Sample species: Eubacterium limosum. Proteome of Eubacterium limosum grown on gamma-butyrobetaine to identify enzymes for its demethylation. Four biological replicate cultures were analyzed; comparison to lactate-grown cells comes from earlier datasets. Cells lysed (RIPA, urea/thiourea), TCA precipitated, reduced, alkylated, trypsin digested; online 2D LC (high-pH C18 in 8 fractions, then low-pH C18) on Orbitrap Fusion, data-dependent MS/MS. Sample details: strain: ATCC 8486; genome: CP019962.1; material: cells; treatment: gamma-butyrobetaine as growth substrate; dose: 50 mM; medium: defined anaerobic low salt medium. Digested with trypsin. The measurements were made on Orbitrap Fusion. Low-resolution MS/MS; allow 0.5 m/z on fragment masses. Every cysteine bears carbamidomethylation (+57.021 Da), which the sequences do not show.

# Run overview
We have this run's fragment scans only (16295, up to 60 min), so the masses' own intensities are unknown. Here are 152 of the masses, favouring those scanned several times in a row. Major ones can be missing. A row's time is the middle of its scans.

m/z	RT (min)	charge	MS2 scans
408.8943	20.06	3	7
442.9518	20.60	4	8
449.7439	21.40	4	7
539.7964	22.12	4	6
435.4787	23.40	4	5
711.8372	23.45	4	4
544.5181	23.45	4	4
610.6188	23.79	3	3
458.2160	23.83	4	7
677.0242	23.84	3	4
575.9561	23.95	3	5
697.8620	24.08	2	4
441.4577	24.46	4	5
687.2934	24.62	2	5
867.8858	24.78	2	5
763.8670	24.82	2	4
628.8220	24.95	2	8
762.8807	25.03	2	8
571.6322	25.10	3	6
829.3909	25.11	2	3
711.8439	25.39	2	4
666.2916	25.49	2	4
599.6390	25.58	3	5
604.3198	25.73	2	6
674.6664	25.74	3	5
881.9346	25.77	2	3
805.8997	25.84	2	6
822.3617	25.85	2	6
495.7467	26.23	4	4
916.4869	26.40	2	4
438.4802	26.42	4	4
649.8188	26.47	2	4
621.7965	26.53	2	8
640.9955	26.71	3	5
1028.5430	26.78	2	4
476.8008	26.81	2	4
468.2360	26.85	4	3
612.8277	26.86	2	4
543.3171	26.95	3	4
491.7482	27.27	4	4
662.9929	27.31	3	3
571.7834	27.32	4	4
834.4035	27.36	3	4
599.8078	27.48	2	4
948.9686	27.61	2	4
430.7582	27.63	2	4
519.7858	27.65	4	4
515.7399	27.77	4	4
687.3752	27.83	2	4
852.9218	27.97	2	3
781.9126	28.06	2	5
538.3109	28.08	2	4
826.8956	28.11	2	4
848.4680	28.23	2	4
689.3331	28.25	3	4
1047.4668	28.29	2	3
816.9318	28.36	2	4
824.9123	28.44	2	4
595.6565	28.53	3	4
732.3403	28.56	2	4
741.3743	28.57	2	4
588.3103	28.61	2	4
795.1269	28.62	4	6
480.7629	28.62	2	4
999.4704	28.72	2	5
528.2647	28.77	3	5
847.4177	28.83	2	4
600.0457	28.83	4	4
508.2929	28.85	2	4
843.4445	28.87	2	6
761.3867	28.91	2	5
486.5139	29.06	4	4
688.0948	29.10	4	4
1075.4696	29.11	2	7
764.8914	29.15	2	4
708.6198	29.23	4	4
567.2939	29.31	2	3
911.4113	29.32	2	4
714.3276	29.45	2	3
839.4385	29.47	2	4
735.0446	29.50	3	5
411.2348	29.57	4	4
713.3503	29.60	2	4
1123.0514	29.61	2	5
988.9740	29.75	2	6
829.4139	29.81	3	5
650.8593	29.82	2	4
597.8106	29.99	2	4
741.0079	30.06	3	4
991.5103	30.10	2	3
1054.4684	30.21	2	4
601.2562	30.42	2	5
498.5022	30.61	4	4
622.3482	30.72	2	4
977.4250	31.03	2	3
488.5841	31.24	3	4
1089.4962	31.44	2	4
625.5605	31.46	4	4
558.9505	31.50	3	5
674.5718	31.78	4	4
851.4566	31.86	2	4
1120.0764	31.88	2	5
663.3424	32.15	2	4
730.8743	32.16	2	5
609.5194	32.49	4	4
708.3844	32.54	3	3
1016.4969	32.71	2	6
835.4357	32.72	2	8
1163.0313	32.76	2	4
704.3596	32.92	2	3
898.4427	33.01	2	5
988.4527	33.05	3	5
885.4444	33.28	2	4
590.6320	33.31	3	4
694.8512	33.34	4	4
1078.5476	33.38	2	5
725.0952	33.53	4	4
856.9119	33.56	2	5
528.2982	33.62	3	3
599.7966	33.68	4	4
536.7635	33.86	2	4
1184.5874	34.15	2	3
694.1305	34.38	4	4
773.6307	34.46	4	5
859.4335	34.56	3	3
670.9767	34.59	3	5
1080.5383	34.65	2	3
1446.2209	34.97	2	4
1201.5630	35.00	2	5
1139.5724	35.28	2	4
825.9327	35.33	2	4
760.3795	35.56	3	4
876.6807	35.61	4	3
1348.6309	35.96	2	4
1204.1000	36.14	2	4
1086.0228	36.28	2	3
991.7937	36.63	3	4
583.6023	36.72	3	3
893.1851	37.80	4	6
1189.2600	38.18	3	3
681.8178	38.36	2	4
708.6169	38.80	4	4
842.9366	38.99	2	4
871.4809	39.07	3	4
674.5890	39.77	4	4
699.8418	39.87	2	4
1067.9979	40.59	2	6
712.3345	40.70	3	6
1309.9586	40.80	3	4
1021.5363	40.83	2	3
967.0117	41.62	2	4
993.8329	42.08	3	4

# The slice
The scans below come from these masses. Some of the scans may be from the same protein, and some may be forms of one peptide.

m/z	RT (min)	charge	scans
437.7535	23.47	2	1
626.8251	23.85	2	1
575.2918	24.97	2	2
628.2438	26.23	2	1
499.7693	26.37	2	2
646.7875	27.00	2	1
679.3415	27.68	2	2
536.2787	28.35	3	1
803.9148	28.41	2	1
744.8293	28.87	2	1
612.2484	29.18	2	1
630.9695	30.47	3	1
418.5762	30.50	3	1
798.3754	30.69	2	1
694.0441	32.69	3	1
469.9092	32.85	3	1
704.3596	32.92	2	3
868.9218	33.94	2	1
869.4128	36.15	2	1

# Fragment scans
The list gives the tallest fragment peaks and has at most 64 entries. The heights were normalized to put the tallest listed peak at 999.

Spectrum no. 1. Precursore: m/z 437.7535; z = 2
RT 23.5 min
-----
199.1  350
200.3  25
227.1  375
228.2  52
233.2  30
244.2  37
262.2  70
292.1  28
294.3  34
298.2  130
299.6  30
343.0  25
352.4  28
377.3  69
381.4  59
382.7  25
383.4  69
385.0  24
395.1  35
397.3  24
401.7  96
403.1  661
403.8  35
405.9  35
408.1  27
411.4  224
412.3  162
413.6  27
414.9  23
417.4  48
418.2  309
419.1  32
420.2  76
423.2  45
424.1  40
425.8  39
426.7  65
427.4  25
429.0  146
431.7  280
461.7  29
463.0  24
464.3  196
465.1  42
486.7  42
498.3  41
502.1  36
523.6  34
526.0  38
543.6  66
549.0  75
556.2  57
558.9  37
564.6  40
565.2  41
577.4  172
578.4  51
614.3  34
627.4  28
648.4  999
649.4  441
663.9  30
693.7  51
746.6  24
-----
Potential peptides:
#1 IIAISN(deam)SR, probability 99%
Source protein: Glutamate dehydrogenase (B2M23_12815, A0AAC9QVE4)
Peak annotations: [(262.2, "y2"), (377.3, "y3"), (464.3, "y4"), (577.4, "y5"), (648.4, "y6"), (227.1, "b2"), (298.2, "b3"), (411.4, "b4"), (498.3, "b5"), (244.2, "y2-18"), (199.1, "a2"), (429.0, "parent-18^2"), (465.1, "y4+i"), (578.4, "y5+i"), (649.4, "y6+i")]

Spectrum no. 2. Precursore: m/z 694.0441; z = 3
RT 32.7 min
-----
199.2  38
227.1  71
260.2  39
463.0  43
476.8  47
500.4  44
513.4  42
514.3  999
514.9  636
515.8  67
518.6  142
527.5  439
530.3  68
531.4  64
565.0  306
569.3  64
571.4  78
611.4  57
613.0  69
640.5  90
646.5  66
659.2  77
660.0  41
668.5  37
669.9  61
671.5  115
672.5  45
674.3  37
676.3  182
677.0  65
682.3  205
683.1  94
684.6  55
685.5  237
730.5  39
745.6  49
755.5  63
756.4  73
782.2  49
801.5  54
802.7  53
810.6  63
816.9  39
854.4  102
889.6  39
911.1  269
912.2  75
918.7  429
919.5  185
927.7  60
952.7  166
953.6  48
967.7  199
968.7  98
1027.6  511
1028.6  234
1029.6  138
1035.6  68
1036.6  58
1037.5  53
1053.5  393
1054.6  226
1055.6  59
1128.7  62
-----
Potential peptides:
#1 IISEGANGPLTPEADEILIK, probability 99%
Source protein: Glutamate dehydrogenase (B2M23_12815, A0AAC9QVE4)
Peak annotations: [(260.2, "y2"), (730.5, "y6"), (801.5, "y7"), (1027.6, "y9"), (514.3, "y9^2"), (1128.7, "y10"), (565.0, "y10^2"), (669.9, "y12^2"), (755.5, "y14^2"), (927.7, "y18^2"), (227.1, "b2"), (500.4, "b5"), (571.4, "b6"), (685.5, "b7"), (952.7, "b10"), (476.8, "b10^2"), (1053.5, "b11"), (527.5, "b11^2"), (640.5, "b13^2"), (676.3, "b14^2"), (854.4, "b17^2"), (911.1, "b18^2"), (967.7, "b19^2"), (918.7, "y18-18^2"), (1035.6, "b11-18"), (518.6, "b11-18^2"), (199.2, "a2"), (953.6, "b10+i"), (1028.6, "y9+i"), (1054.6, "b11+i")]

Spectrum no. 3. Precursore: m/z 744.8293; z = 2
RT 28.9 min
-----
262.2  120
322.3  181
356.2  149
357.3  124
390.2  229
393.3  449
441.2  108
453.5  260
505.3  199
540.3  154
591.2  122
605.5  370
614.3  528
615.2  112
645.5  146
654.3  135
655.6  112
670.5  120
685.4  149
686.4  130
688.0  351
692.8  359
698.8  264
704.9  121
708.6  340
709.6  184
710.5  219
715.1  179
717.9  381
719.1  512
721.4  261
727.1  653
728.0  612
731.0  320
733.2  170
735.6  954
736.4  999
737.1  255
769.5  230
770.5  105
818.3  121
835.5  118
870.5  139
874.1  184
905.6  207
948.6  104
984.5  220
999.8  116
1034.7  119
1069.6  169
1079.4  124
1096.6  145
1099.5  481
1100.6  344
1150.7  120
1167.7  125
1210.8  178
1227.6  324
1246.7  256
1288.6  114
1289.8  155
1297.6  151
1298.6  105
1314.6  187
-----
Potential peptides:
#1 NFQDNTDNFAFR, probability 99%
Source protein: TIGR00300 family protein (B2M23_12505, A0AAC9QV72)
Peak annotations: [(322.3, "y2"), (393.3, "y3"), (540.3, "y4"), (654.3, "y5"), (769.5, "y6"), (870.5, "y7"), (984.5, "y8"), (1099.5, "y9"), (1227.6, "y10"), (614.3, "y10^2"), (688.0, "y11^2"), (262.2, "b2"), (390.2, "b3"), (505.3, "b4"), (835.5, "b7"), (1096.6, "b9"), (1314.6, "b11"), (818.3, "b7-17"), (1079.4, "b9-17"), (1297.6, "b11-17"), (591.2, "a5"), (735.6, "parent-18^2"), (770.5, "y6+i"), (1100.6, "y9+i"), (1298.6, "b11-17+i")]

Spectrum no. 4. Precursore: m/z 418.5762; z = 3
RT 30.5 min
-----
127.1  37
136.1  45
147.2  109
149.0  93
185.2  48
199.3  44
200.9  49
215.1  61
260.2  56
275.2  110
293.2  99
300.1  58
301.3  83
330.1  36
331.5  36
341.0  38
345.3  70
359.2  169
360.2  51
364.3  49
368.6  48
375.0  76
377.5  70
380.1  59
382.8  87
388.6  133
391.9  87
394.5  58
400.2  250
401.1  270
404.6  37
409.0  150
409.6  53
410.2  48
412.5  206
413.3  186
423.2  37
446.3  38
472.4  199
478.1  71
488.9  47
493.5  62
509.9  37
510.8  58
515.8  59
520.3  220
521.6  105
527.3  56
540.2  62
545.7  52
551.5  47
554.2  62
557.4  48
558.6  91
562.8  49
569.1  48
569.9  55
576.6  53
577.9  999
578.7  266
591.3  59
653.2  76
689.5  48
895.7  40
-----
Potential peptides:
#1 VDKYFELVLK, probability 99%
Source protein: Glycosyltransferase 2-like domain-containing protein (B2M23_07245, A0AAC9QTM3)
Peak annotations: [(147.2, "y1"), (260.2, "y2"), (359.2, "y3"), (472.4, "y4"), (301.3, "y5^2"), (375.0, "y6^2"), (520.3, "y8^2"), (577.9, "y9^2"), (215.1, "b2"), (391.9, "b6^2"), (382.8, "b6-18^2"), (412.5, "parent-18^3"), (136.1, "immonium Y"), (360.2, "y3+i")]

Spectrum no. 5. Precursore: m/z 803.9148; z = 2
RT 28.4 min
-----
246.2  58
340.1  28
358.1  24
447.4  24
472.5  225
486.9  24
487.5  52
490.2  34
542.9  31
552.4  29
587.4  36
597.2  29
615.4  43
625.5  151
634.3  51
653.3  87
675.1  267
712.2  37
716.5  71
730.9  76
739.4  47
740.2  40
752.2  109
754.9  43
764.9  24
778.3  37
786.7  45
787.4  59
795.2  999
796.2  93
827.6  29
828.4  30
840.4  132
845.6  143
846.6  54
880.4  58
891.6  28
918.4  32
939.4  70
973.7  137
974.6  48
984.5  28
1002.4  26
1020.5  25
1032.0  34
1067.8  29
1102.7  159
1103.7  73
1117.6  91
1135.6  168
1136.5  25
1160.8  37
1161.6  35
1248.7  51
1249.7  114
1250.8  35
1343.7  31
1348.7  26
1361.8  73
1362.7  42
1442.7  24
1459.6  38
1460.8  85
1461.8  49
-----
Potential peptides:
#1 EEVFEKEEDLIVK, probability 99%
Source protein: Glutamate dehydrogenase (B2M23_12815, A0AAC9QVE4)
Peak annotations: [(246.2, "y2"), (472.5, "y4"), (587.4, "y5"), (716.5, "y6"), (845.6, "y7"), (973.7, "y8"), (1102.7, "y9"), (1249.7, "y10"), (625.5, "y10^2"), (675.1, "y11^2"), (358.1, "b3"), (634.3, "b5"), (891.6, "b7"), (1020.5, "b8"), (1135.6, "b9"), (1248.7, "b10"), (1361.8, "b11"), (1460.8, "b12"), (827.6, "y7-18"), (340.1, "b3-18"), (1002.4, "b8-18"), (1117.6, "b9-18"), (1343.7, "b11-18"), (1442.7, "b12-18"), (795.2, "parent-18^2"), (846.6, "y7+i"), (974.6, "y8+i"), (1103.7, "y9+i"), (1136.5, "b9+i"), (1250.8, "y10+i"), (1362.7, "b11+i"), (1461.8, "b12+i")]

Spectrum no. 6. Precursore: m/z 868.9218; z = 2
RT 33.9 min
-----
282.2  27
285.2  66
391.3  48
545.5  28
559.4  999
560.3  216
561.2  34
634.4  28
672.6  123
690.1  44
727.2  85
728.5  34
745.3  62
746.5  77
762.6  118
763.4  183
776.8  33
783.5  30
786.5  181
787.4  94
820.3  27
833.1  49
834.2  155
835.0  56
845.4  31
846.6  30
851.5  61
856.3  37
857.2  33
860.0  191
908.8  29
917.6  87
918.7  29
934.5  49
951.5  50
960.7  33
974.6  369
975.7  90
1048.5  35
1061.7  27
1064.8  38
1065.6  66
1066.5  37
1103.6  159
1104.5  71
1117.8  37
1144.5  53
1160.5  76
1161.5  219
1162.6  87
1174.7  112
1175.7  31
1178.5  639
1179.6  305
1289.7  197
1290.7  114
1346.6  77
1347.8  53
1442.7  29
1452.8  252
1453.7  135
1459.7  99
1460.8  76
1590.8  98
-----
Potential peptides:
#1 NGLYDAEGMNIPALMK, probability 99%
Source protein: Glutamate dehydrogenase (B2M23_12815, A0AAC9QVE4)
Peak annotations: [(391.3, "y3"), (559.4, "y5"), (672.6, "y6"), (786.5, "y7"), (917.6, "y8"), (974.6, "y9"), (1103.6, "y10"), (1174.7, "y11"), (1289.7, "y12"), (1452.8, "y13"), (727.2, "y13^2"), (783.5, "y14^2"), (285.2, "b3"), (634.4, "b6"), (763.4, "b7"), (820.3, "b8"), (951.5, "b9"), (1065.6, "b10"), (1178.5, "b11"), (1346.6, "b13"), (1459.7, "b14"), (1590.8, "b15"), (745.3, "b7-18"), (746.5, "b7-17"), (934.5, "b9-17"), (1048.5, "b10-17"), (1161.5, "b11-17"), (1442.7, "b14-17"), (860.0, "parent-18^2"), (560.3, "y5+i"), (787.4, "y7+i"), (918.7, "y8+i"), (975.7, "y9+i"), (1066.5, "b10+i"), (1104.5, "y10+i"), (1162.6, "b11-17+i"), (1175.7, "y11+i"), (1179.6, "b11+i"), (1290.7, "y12+i"), (1347.8, "b13+i"), (1453.7, "y13+i"), (1460.8, "b14+i")]

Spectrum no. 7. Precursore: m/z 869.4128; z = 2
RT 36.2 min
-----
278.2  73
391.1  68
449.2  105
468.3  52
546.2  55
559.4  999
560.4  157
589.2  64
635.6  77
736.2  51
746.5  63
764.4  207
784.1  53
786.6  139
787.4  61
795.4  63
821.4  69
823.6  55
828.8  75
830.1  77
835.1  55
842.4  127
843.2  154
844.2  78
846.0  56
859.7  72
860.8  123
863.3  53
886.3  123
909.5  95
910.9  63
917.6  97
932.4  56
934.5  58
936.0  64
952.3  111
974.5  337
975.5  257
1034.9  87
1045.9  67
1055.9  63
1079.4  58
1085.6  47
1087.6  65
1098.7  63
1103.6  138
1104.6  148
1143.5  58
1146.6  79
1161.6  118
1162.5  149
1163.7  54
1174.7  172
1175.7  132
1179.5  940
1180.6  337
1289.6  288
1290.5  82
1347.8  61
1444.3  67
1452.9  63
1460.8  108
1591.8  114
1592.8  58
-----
Compared with scan 6, this peptide measures about 0.98 Da heavier. Recurring here: that scan's y5, y7, y8, y9, y10, y11, y12 and y13.
Potential peptides:
#1 N(deam)GLYDAEGMNIPALMK, probability 98%
Source protein: Glutamate dehydrogenase (B2M23_12815, A0AAC9QVE4)
Peak annotations: [(278.2, "y2"), (559.4, "y5"), (786.6, "y7"), (917.6, "y8"), (974.5, "y9"), (1103.6, "y10"), (1174.7, "y11"), (1289.6, "y12"), (1452.9, "y13"), (449.2, "b4"), (764.4, "b7"), (821.4, "b8"), (952.3, "b9"), (1179.5, "b11"), (1347.8, "b13"), (1460.8, "b14"), (1591.8, "b15"), (1085.6, "y10-18"), (546.2, "b5-18"), (934.5, "b9-18"), (1161.6, "b11-18"), (1162.5, "b11-17"), (860.8, "parent-18^2"), (560.4, "y5+i"), (787.4, "y7+i"), (975.5, "y9+i"), (1175.7, "y11+i"), (1180.6, "b11+i"), (1290.5, "y12+i"), (1592.8, "b15+i")]

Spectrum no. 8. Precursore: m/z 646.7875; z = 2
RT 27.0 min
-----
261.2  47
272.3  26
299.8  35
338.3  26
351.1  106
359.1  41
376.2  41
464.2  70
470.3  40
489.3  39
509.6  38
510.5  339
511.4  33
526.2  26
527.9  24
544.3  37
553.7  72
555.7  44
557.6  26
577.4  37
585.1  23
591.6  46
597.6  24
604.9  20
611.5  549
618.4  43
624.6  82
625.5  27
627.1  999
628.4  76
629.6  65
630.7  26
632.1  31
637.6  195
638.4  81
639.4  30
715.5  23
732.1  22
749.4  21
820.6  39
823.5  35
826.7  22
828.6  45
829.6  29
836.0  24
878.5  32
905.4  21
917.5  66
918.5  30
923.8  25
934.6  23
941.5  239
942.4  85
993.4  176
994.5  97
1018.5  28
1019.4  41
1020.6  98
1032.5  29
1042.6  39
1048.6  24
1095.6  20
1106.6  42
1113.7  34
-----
Potential peptides:
#1 N(deam)AIDEMELDNK, probability 98%
Source protein: Glutamate dehydrogenase (B2M23_12815, A0AAC9QVE4)
Peak annotations: [(261.2, "y2"), (376.2, "y3"), (489.3, "y4"), (618.4, "y5"), (749.4, "y6"), (878.5, "y7"), (993.4, "y8"), (1106.6, "y9"), (544.3, "b5"), (917.5, "b8"), (1032.5, "b9"), (526.2, "b5-18"), (272.3, "a3"), (637.6, "parent-18^2"), (918.5, "b8+i"), (994.5, "y8+i")]

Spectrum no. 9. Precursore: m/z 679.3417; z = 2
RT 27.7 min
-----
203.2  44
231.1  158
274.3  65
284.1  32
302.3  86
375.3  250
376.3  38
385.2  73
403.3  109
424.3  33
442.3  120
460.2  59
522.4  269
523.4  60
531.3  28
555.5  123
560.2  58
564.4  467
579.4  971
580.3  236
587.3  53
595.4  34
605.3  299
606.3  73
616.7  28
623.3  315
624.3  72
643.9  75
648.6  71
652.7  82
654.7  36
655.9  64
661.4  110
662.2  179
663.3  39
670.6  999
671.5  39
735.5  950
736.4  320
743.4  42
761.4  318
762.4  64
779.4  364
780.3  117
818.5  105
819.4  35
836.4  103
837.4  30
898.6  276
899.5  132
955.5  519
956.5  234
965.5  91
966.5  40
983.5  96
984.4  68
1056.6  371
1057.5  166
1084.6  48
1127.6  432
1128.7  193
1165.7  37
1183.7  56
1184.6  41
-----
Potential peptides:
#1 TEATGYGVGFTVR, probability 99%
Source protein: Glutamate dehydrogenase (B2M23_12815, A0AAC9QVE4)
Peak annotations: [(375.3, "y3"), (522.4, "y4"), (579.4, "y5"), (735.5, "y7"), (898.6, "y8"), (955.5, "y9"), (1056.6, "y10"), (1127.6, "y11"), (564.4, "y11^2"), (231.1, "b2"), (302.3, "b3"), (403.3, "b4"), (460.2, "b5"), (623.3, "b6"), (779.4, "b8"), (836.4, "b9"), (983.5, "b10"), (1084.6, "b11"), (1183.7, "b12"), (661.4, "y6-17"), (555.5, "y11-18^2"), (284.1, "b3-18"), (385.2, "b4-18"), (442.3, "b5-18"), (605.3, "b6-18"), (761.4, "b8-18"), (818.5, "b9-18"), (965.5, "b10-18"), (1165.7, "b12-18"), (203.2, "a2"), (595.4, "a6"), (670.6, "parent-18^2"), (376.3, "y3+i"), (523.4, "y4+i"), (580.3, "y5+i"), (624.3, "b6+i"), (736.4, "y7+i"), (762.4, "b8-18+i"), (780.3, "b8+i"), (819.4, "b9-18+i"), (837.4, "b9+i"), (899.5, "y8+i"), (956.5, "y9+i"), (966.5, "b10-18+i"), (984.4, "b10+i"), (1057.5, "y10+i"), (1128.7, "y11+i"), (1184.6, "b12+i")]

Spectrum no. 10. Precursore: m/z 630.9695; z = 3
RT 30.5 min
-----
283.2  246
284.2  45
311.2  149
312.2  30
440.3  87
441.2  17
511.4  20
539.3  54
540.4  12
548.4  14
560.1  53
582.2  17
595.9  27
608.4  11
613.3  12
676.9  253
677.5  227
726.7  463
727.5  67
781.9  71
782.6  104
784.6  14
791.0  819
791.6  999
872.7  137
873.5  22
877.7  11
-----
Potential peptides:
#1 FYEVSFPVQMDDGTKK, probability 90%
Source protein: Glutamate dehydrogenase (B2M23_12815, A0AAC9QVE4)
Peak annotations: [(548.4, "y5"), (560.1, "y10^2"), (676.9, "y12^2"), (726.7, "y13^2"), (791.0, "y14^2"), (872.7, "y15^2"), (311.2, "b2"), (440.3, "b3"), (539.3, "b4"), (781.9, "y14-18^2"), (283.2, "a2"), (441.2, "b3+i"), (540.4, "b4+i")]

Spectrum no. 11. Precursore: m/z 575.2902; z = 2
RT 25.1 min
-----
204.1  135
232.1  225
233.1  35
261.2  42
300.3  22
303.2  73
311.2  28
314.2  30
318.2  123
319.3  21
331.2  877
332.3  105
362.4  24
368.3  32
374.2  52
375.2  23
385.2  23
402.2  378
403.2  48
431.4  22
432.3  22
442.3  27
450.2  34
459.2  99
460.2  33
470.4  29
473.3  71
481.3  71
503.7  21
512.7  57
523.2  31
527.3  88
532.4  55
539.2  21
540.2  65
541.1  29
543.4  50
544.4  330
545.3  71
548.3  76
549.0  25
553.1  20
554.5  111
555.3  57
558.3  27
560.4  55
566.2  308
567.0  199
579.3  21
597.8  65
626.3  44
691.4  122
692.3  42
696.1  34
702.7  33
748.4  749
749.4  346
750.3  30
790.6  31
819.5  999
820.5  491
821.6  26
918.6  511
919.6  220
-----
Potential peptides:
#1 CAVAGIPYGGGK, probability 99%
Source protein: Glutamate dehydrogenase (B2M23_12815, A0AAC9QVE4)
Peak annotations: [(261.2, "y3"), (318.2, "y4"), (481.3, "y5"), (691.4, "y7"), (748.4, "y8"), (819.5, "y9"), (918.6, "y10"), (232.1, "b2"), (331.2, "b3"), (402.2, "b4"), (459.2, "b5"), (303.2, "a3"), (374.2, "a4"), (204.1, "y2 or a2"), (566.2, "parent-18^2"), (403.2, "b4+i"), (460.2, "b5+i"), (692.3, "y7+i"), (749.4, "y8+i"), (820.5, "y9+i"), (919.6, "y10+i")]

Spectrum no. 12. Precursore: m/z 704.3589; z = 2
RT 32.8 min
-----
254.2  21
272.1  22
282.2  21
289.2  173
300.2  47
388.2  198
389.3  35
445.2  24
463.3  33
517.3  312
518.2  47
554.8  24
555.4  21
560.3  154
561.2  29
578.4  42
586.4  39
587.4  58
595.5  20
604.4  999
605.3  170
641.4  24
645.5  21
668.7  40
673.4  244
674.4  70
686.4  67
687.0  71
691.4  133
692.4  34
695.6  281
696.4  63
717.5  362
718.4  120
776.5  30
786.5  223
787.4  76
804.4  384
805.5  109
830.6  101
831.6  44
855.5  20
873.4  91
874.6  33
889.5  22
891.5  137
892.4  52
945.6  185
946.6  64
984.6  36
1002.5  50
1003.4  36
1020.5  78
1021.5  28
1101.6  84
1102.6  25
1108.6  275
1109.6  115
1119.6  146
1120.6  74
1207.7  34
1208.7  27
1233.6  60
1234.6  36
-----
Potential peptides:
#1 EAVYDLLSEVNR, probability 99%
Source protein: Glutamate dehydrogenase (B2M23_12815, A0AAC9QVE4)
Peak annotations: [(289.2, "y2"), (388.2, "y3"), (517.3, "y4"), (604.4, "y5"), (717.5, "y6"), (830.6, "y7"), (945.6, "y8"), (1108.6, "y9"), (1207.7, "y10"), (300.2, "b3"), (463.3, "b4"), (578.4, "b5"), (691.4, "b6"), (804.4, "b7"), (891.5, "b8"), (1020.5, "b9"), (1119.6, "b10"), (1233.6, "b11"), (586.4, "y5-18"), (587.4, "y5-17"), (282.2, "b3-18"), (445.2, "b4-18"), (560.3, "b5-18"), (673.4, "b6-18"), (786.5, "b7-18"), (873.4, "b8-18"), (1002.5, "b9-18"), (1101.6, "b10-18"), (695.6, "parent-18^2"), (389.3, "y3+i"), (518.2, "y4+i"), (605.3, "y5+i"), (674.4, "b6-18+i"), (692.4, "b6+i"), (718.4, "y6+i"), (787.4, "b7-18+i"), (805.5, "b7+i"), (831.6, "y7+i"), (874.6, "b8-18+i"), (892.4, "b8+i"), (946.6, "y8+i"), (1003.4, "b9-18+i"), (1021.5, "b9+i"), (1102.6, "b10-18+i"), (1109.6, "y9+i"), (1120.6, "b10+i"), (1208.7, "y10+i"), (1234.6, "b11+i")]

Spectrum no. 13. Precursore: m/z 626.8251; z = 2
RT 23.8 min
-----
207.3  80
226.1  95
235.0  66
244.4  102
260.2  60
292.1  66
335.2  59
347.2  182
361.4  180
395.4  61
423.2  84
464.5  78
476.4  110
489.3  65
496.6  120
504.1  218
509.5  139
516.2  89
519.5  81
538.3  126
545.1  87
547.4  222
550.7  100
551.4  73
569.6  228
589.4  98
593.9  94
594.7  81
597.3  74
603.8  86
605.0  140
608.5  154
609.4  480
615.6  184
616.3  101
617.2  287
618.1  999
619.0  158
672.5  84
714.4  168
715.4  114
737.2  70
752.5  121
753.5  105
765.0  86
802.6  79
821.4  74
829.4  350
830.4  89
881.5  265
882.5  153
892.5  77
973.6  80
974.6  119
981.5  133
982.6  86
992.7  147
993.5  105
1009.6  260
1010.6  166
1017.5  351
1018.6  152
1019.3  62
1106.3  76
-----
Potential peptides:
#1 DKQEYIDTLK, probability 99%
Source protein: Thioredoxin (B2M23_03015, A0AAC9W259)
Peak annotations: [(260.2, "y2"), (361.4, "y3"), (476.4, "y4"), (589.4, "y5"), (752.5, "y6"), (881.5, "y7"), (1009.6, "y8"), (569.6, "y9^2"), (244.4, "b2"), (892.5, "b7"), (226.1, "b2-18"), (618.1, "parent-18^2"), (882.5, "y7+i"), (1010.6, "y8+i")]

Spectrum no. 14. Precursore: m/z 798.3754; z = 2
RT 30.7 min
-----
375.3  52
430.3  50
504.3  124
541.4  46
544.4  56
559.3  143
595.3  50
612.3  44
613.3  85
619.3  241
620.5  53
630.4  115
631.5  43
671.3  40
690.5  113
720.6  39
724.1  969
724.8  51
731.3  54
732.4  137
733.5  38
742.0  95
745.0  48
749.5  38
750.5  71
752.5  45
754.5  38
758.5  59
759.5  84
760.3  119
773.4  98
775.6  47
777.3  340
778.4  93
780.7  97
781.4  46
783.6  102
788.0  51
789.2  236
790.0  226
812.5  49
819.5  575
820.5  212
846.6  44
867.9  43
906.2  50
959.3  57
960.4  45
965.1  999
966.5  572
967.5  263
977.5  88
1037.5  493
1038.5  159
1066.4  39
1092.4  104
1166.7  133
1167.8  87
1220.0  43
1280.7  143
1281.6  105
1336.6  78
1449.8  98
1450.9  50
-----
Potential peptides:
#1 TDVNEAFSLDEDLK, probability 99%
Source protein: Glycosyltransferase 2-like domain-containing protein (B2M23_07245, A0AAC9QTM3)
Peak annotations: [(375.3, "y3"), (504.3, "y4"), (619.3, "y5"), (732.4, "y6"), (819.5, "y7"), (966.5, "y8"), (1037.5, "y9"), (1166.7, "y10"), (1280.7, "y11"), (690.5, "y12^2"), (430.3, "b4"), (559.3, "b5"), (630.4, "b6"), (777.3, "b7"), (977.5, "b9"), (1092.4, "b10"), (1336.6, "b12"), (1449.8, "b13"), (541.4, "b5-18"), (612.3, "b6-18"), (613.3, "b6-17"), (760.3, "b7-17"), (789.2, "parent-18^2"), (620.5, "y5+i"), (631.5, "b6+i"), (733.5, "y6+i"), (778.4, "b7+i"), (820.5, "y7+i"), (967.5, "y8+i"), (1038.5, "y9+i"), (1167.8, "y10+i"), (1281.6, "y11+i"), (1450.9, "b13+i")]

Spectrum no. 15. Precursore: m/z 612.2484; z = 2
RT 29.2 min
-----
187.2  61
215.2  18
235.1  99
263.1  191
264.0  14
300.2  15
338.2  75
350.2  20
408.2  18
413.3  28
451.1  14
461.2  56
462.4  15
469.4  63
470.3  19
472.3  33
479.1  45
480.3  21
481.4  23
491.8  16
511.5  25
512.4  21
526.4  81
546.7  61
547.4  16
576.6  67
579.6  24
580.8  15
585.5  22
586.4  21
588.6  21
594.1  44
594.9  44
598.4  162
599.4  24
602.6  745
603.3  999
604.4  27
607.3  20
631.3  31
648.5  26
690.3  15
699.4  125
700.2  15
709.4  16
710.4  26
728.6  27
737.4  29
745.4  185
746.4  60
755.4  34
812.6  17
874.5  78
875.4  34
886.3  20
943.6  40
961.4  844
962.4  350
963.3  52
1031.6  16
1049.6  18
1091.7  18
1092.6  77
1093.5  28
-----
Potential peptides:
#1 MMSEFEMYR, probability 99%
Source protein: Glutamate dehydrogenase (B2M23_12815, A0AAC9QVE4)
Peak annotations: [(338.2, "y2"), (469.4, "y3"), (598.4, "y4"), (745.4, "y5"), (874.5, "y6"), (961.4, "y7"), (481.4, "y7^2"), (1092.6, "y8"), (263.1, "b2"), (350.2, "b3"), (479.1, "b4"), (755.4, "b6"), (886.3, "b7"), (461.2, "b4-18"), (737.4, "b6-18"), (235.1, "a2"), (603.3, "parent-18^2"), (470.3, "y3+i"), (599.4, "y4+i"), (746.4, "y5+i"), (875.4, "y6+i"), (962.4, "y7+i"), (1093.5, "y8+i")]

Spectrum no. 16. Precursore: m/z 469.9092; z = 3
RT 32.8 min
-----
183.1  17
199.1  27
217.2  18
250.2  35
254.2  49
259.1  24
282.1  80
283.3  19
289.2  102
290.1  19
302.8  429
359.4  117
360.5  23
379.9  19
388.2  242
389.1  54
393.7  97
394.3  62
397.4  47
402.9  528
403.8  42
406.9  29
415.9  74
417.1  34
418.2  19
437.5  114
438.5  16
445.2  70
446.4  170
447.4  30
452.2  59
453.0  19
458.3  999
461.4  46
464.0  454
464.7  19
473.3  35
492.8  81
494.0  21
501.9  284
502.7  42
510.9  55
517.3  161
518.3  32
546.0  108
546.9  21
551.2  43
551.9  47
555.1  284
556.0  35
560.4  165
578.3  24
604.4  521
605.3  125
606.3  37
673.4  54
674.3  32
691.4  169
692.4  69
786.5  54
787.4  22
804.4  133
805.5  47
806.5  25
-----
Same neutral mass as scan 12, in a different charge state and at about the same time. Recurring here: that scan's b5, b6, b7, y2, y3, y4 and y5.
Potential peptides:
#1 EAVYDLLSEVNR, probability 99%
Source protein: Glutamate dehydrogenase (B2M23_12815, A0AAC9QVE4)
Peak annotations: [(289.2, "y2"), (388.2, "y3"), (517.3, "y4"), (604.4, "y5"), (302.8, "y5^2"), (359.4, "y6^2"), (415.9, "y7^2"), (473.3, "y8^2"), (555.1, "y9^2"), (578.3, "b5"), (691.4, "b6"), (804.4, "b7"), (402.9, "b7^2"), (446.4, "b8^2"), (510.9, "b9^2"), (560.4, "b10^2"), (546.0, "y9-18^2"), (282.1, "b3-18"), (445.2, "b4-18"), (673.4, "b6-18"), (786.5, "b7-18"), (393.7, "b7-18^2"), (437.5, "b8-18^2"), (501.9, "b9-18^2"), (464.0, "parent-18^3"), (389.1, "y3+i"), (518.3, "y4+i"), (605.3, "y5+i"), (692.4, "b6+i"), (787.4, "b7-18+i"), (805.5, "b7+i")]

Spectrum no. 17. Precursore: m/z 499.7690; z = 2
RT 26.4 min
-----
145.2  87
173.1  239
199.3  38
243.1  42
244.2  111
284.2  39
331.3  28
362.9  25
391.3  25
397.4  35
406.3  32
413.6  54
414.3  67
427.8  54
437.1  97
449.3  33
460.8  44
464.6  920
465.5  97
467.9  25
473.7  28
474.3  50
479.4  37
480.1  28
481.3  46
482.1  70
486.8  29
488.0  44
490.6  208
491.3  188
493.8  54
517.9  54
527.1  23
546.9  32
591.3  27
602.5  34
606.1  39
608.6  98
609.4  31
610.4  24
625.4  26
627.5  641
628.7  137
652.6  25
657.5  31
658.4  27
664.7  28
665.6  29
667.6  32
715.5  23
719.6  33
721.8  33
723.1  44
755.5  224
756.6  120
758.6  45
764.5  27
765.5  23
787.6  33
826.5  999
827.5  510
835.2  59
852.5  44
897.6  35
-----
Potential peptides:
#1 TAAFNYAIK, probability 99%
Source protein: Glutamate dehydrogenase (B2M23_12815, A0AAC9QVE4)
Peak annotations: [(331.3, "y3"), (608.6, "y5"), (755.5, "y6"), (826.5, "y7"), (897.6, "y8"), (449.3, "y8^2"), (173.1, "b2"), (244.2, "b3"), (391.3, "b4"), (852.5, "b8"), (591.3, "y5-17"), (145.2, "a2"), (490.6, "parent-18^2"), (609.4, "y5+i"), (756.6, "y6+i"), (827.5, "y7+i")]

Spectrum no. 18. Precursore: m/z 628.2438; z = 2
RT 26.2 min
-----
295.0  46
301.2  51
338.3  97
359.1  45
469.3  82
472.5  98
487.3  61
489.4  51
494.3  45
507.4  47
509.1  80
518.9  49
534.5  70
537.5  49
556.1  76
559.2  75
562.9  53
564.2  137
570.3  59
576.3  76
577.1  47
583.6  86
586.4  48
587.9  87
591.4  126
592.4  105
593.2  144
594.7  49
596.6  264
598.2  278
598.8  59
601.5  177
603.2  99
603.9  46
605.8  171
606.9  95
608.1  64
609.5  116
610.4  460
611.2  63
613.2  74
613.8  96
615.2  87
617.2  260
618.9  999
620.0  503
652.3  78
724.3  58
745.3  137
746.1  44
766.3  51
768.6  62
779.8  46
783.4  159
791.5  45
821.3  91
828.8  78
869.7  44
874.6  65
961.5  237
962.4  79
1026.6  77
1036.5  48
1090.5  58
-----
Compared with scan 15, the neutral mass is about 31.99 Da heavier. The peaks in common include scan 15's y2, y3, y4, y5, y6 and y7. Moved by the same mass: that scan's b2 to 295.0.
Potential peptides:
#1 M(ox)M(ox)SEFEMYR, probability 99%
Source protein: Glutamate dehydrogenase (B2M23_12815, A0AAC9QVE4)
Peak annotations: [(338.3, "y2"), (469.3, "y3"), (598.2, "y4"), (745.3, "y5"), (874.6, "y6"), (961.5, "y7"), (295.0, "b2"), (1090.5, "y8-18"), (618.9, "parent-18^2"), (962.4, "y7+i")]

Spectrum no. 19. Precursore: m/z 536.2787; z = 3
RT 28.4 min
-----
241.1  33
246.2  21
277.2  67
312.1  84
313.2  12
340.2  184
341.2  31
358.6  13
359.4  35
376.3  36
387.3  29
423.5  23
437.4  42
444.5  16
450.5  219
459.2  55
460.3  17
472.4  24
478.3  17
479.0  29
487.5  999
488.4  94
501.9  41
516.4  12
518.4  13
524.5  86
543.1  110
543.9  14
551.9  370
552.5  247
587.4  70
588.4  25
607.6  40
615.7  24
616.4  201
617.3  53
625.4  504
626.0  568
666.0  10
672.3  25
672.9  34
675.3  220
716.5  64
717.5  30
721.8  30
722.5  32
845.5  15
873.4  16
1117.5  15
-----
The same neutral mass as scan 5, in a different charge state and at about the same time. Shared peaks include scan 5's y2, y4, y5, y6, y7, y10^2 and y11^2.
Potential peptides:
#1 EEVFEKEEDLIVK, probability 99%
Source protein: Glutamate dehydrogenase (B2M23_12815, A0AAC9QVE4)
Peak annotations: [(246.2, "y2"), (359.4, "y3"), (472.4, "y4"), (587.4, "y5"), (716.5, "y6"), (845.5, "y7"), (423.5, "y7^2"), (487.5, "y8^2"), (551.9, "y9^2"), (625.4, "y10^2"), (675.3, "y11^2"), (450.5, "y11^3"), (543.1, "y9-18^2"), (241.1, "b2-18"), (340.2, "b3-18"), (437.4, "b7-18^2"), (501.9, "b8-18^2"), (588.4, "y5+i"), (717.5, "y6+i")]

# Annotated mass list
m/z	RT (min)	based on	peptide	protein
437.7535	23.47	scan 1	IIAISN(deam)SR	Glutamate dehydrogenase (A0AAC9QVE4)
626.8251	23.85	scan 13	DKQEYIDTLK	Thioredoxin (A0AAC9W259)
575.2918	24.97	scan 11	CAVAGIPYGGGK	Glutamate dehydrogenase (A0AAC9QVE4)
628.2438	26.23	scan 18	M(ox)M(ox)SEFEMYR	Glutamate dehydrogenase (A0AAC9QVE4)
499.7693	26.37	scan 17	TAAFNYAIK	Glutamate dehydrogenase (A0AAC9QVE4)
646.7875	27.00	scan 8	N(deam)AIDEMELDNK	Glutamate dehydrogenase (A0AAC9QVE4)
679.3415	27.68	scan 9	TEATGYGVGFTVR	Glutamate dehydrogenase (A0AAC9QVE4)
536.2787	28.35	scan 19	EEVFEKEEDLIVK	Glutamate dehydrogenase (A0AAC9QVE4)
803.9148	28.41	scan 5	EEVFEKEEDLIVK	Glutamate dehydrogenase (A0AAC9QVE4)
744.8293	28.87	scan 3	NFQDNTDNFAFR	TIGR00300 family protein (A0AAC9QV72)
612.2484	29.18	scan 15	MMSEFEMYR	Glutamate dehydrogenase (A0AAC9QVE4)
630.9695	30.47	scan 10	FYEVSFPVQMDDGTKK	Glutamate dehydrogenase (A0AAC9QVE4)
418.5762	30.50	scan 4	VDKYFELVLK	Glycosyltransferase 2-like domain-containing protein (A0AAC9QTM3)
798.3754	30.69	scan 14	TDVNEAFSLDEDLK	Glycosyltransferase 2-like domain-containing protein (A0AAC9QTM3)
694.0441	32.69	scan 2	IISEGANGPLTPEADEILIK	Glutamate dehydrogenase (A0AAC9QVE4)
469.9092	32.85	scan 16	EAVYDLLSEVNR	Glutamate dehydrogenase (A0AAC9QVE4)
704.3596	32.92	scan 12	EAVYDLLSEVNR	Glutamate dehydrogenase (A0AAC9QVE4)
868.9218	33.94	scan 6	NGLYDAEGMNIPALMK	Glutamate dehydrogenase (A0AAC9QVE4)
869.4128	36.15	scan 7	N(deam)GLYDAEGMNIPALMK	Glutamate dehydrogenase (A0AAC9QVE4)

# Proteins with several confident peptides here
- Scans 1, 2, 5, 6, 7, 8, 9, 10, 11, 12, 15, 16, 17, 18 and 19: 11 peptides of Glutamate dehydrogenase (B2M23_12815, A0AAC9QVE4). These scans cover residues 1-9, 14-52, 94-105, 186-198, 236-259, 311-330, 365-377 and 396-404 of its 416 residues.
- Scans 4 and 14: 2 peptides of Glycosyltransferase 2-like domain-containing protein (B2M23_07245, A0AAC9QTM3). These scans cover residues 90-103 and 115-124 of its 716 residues.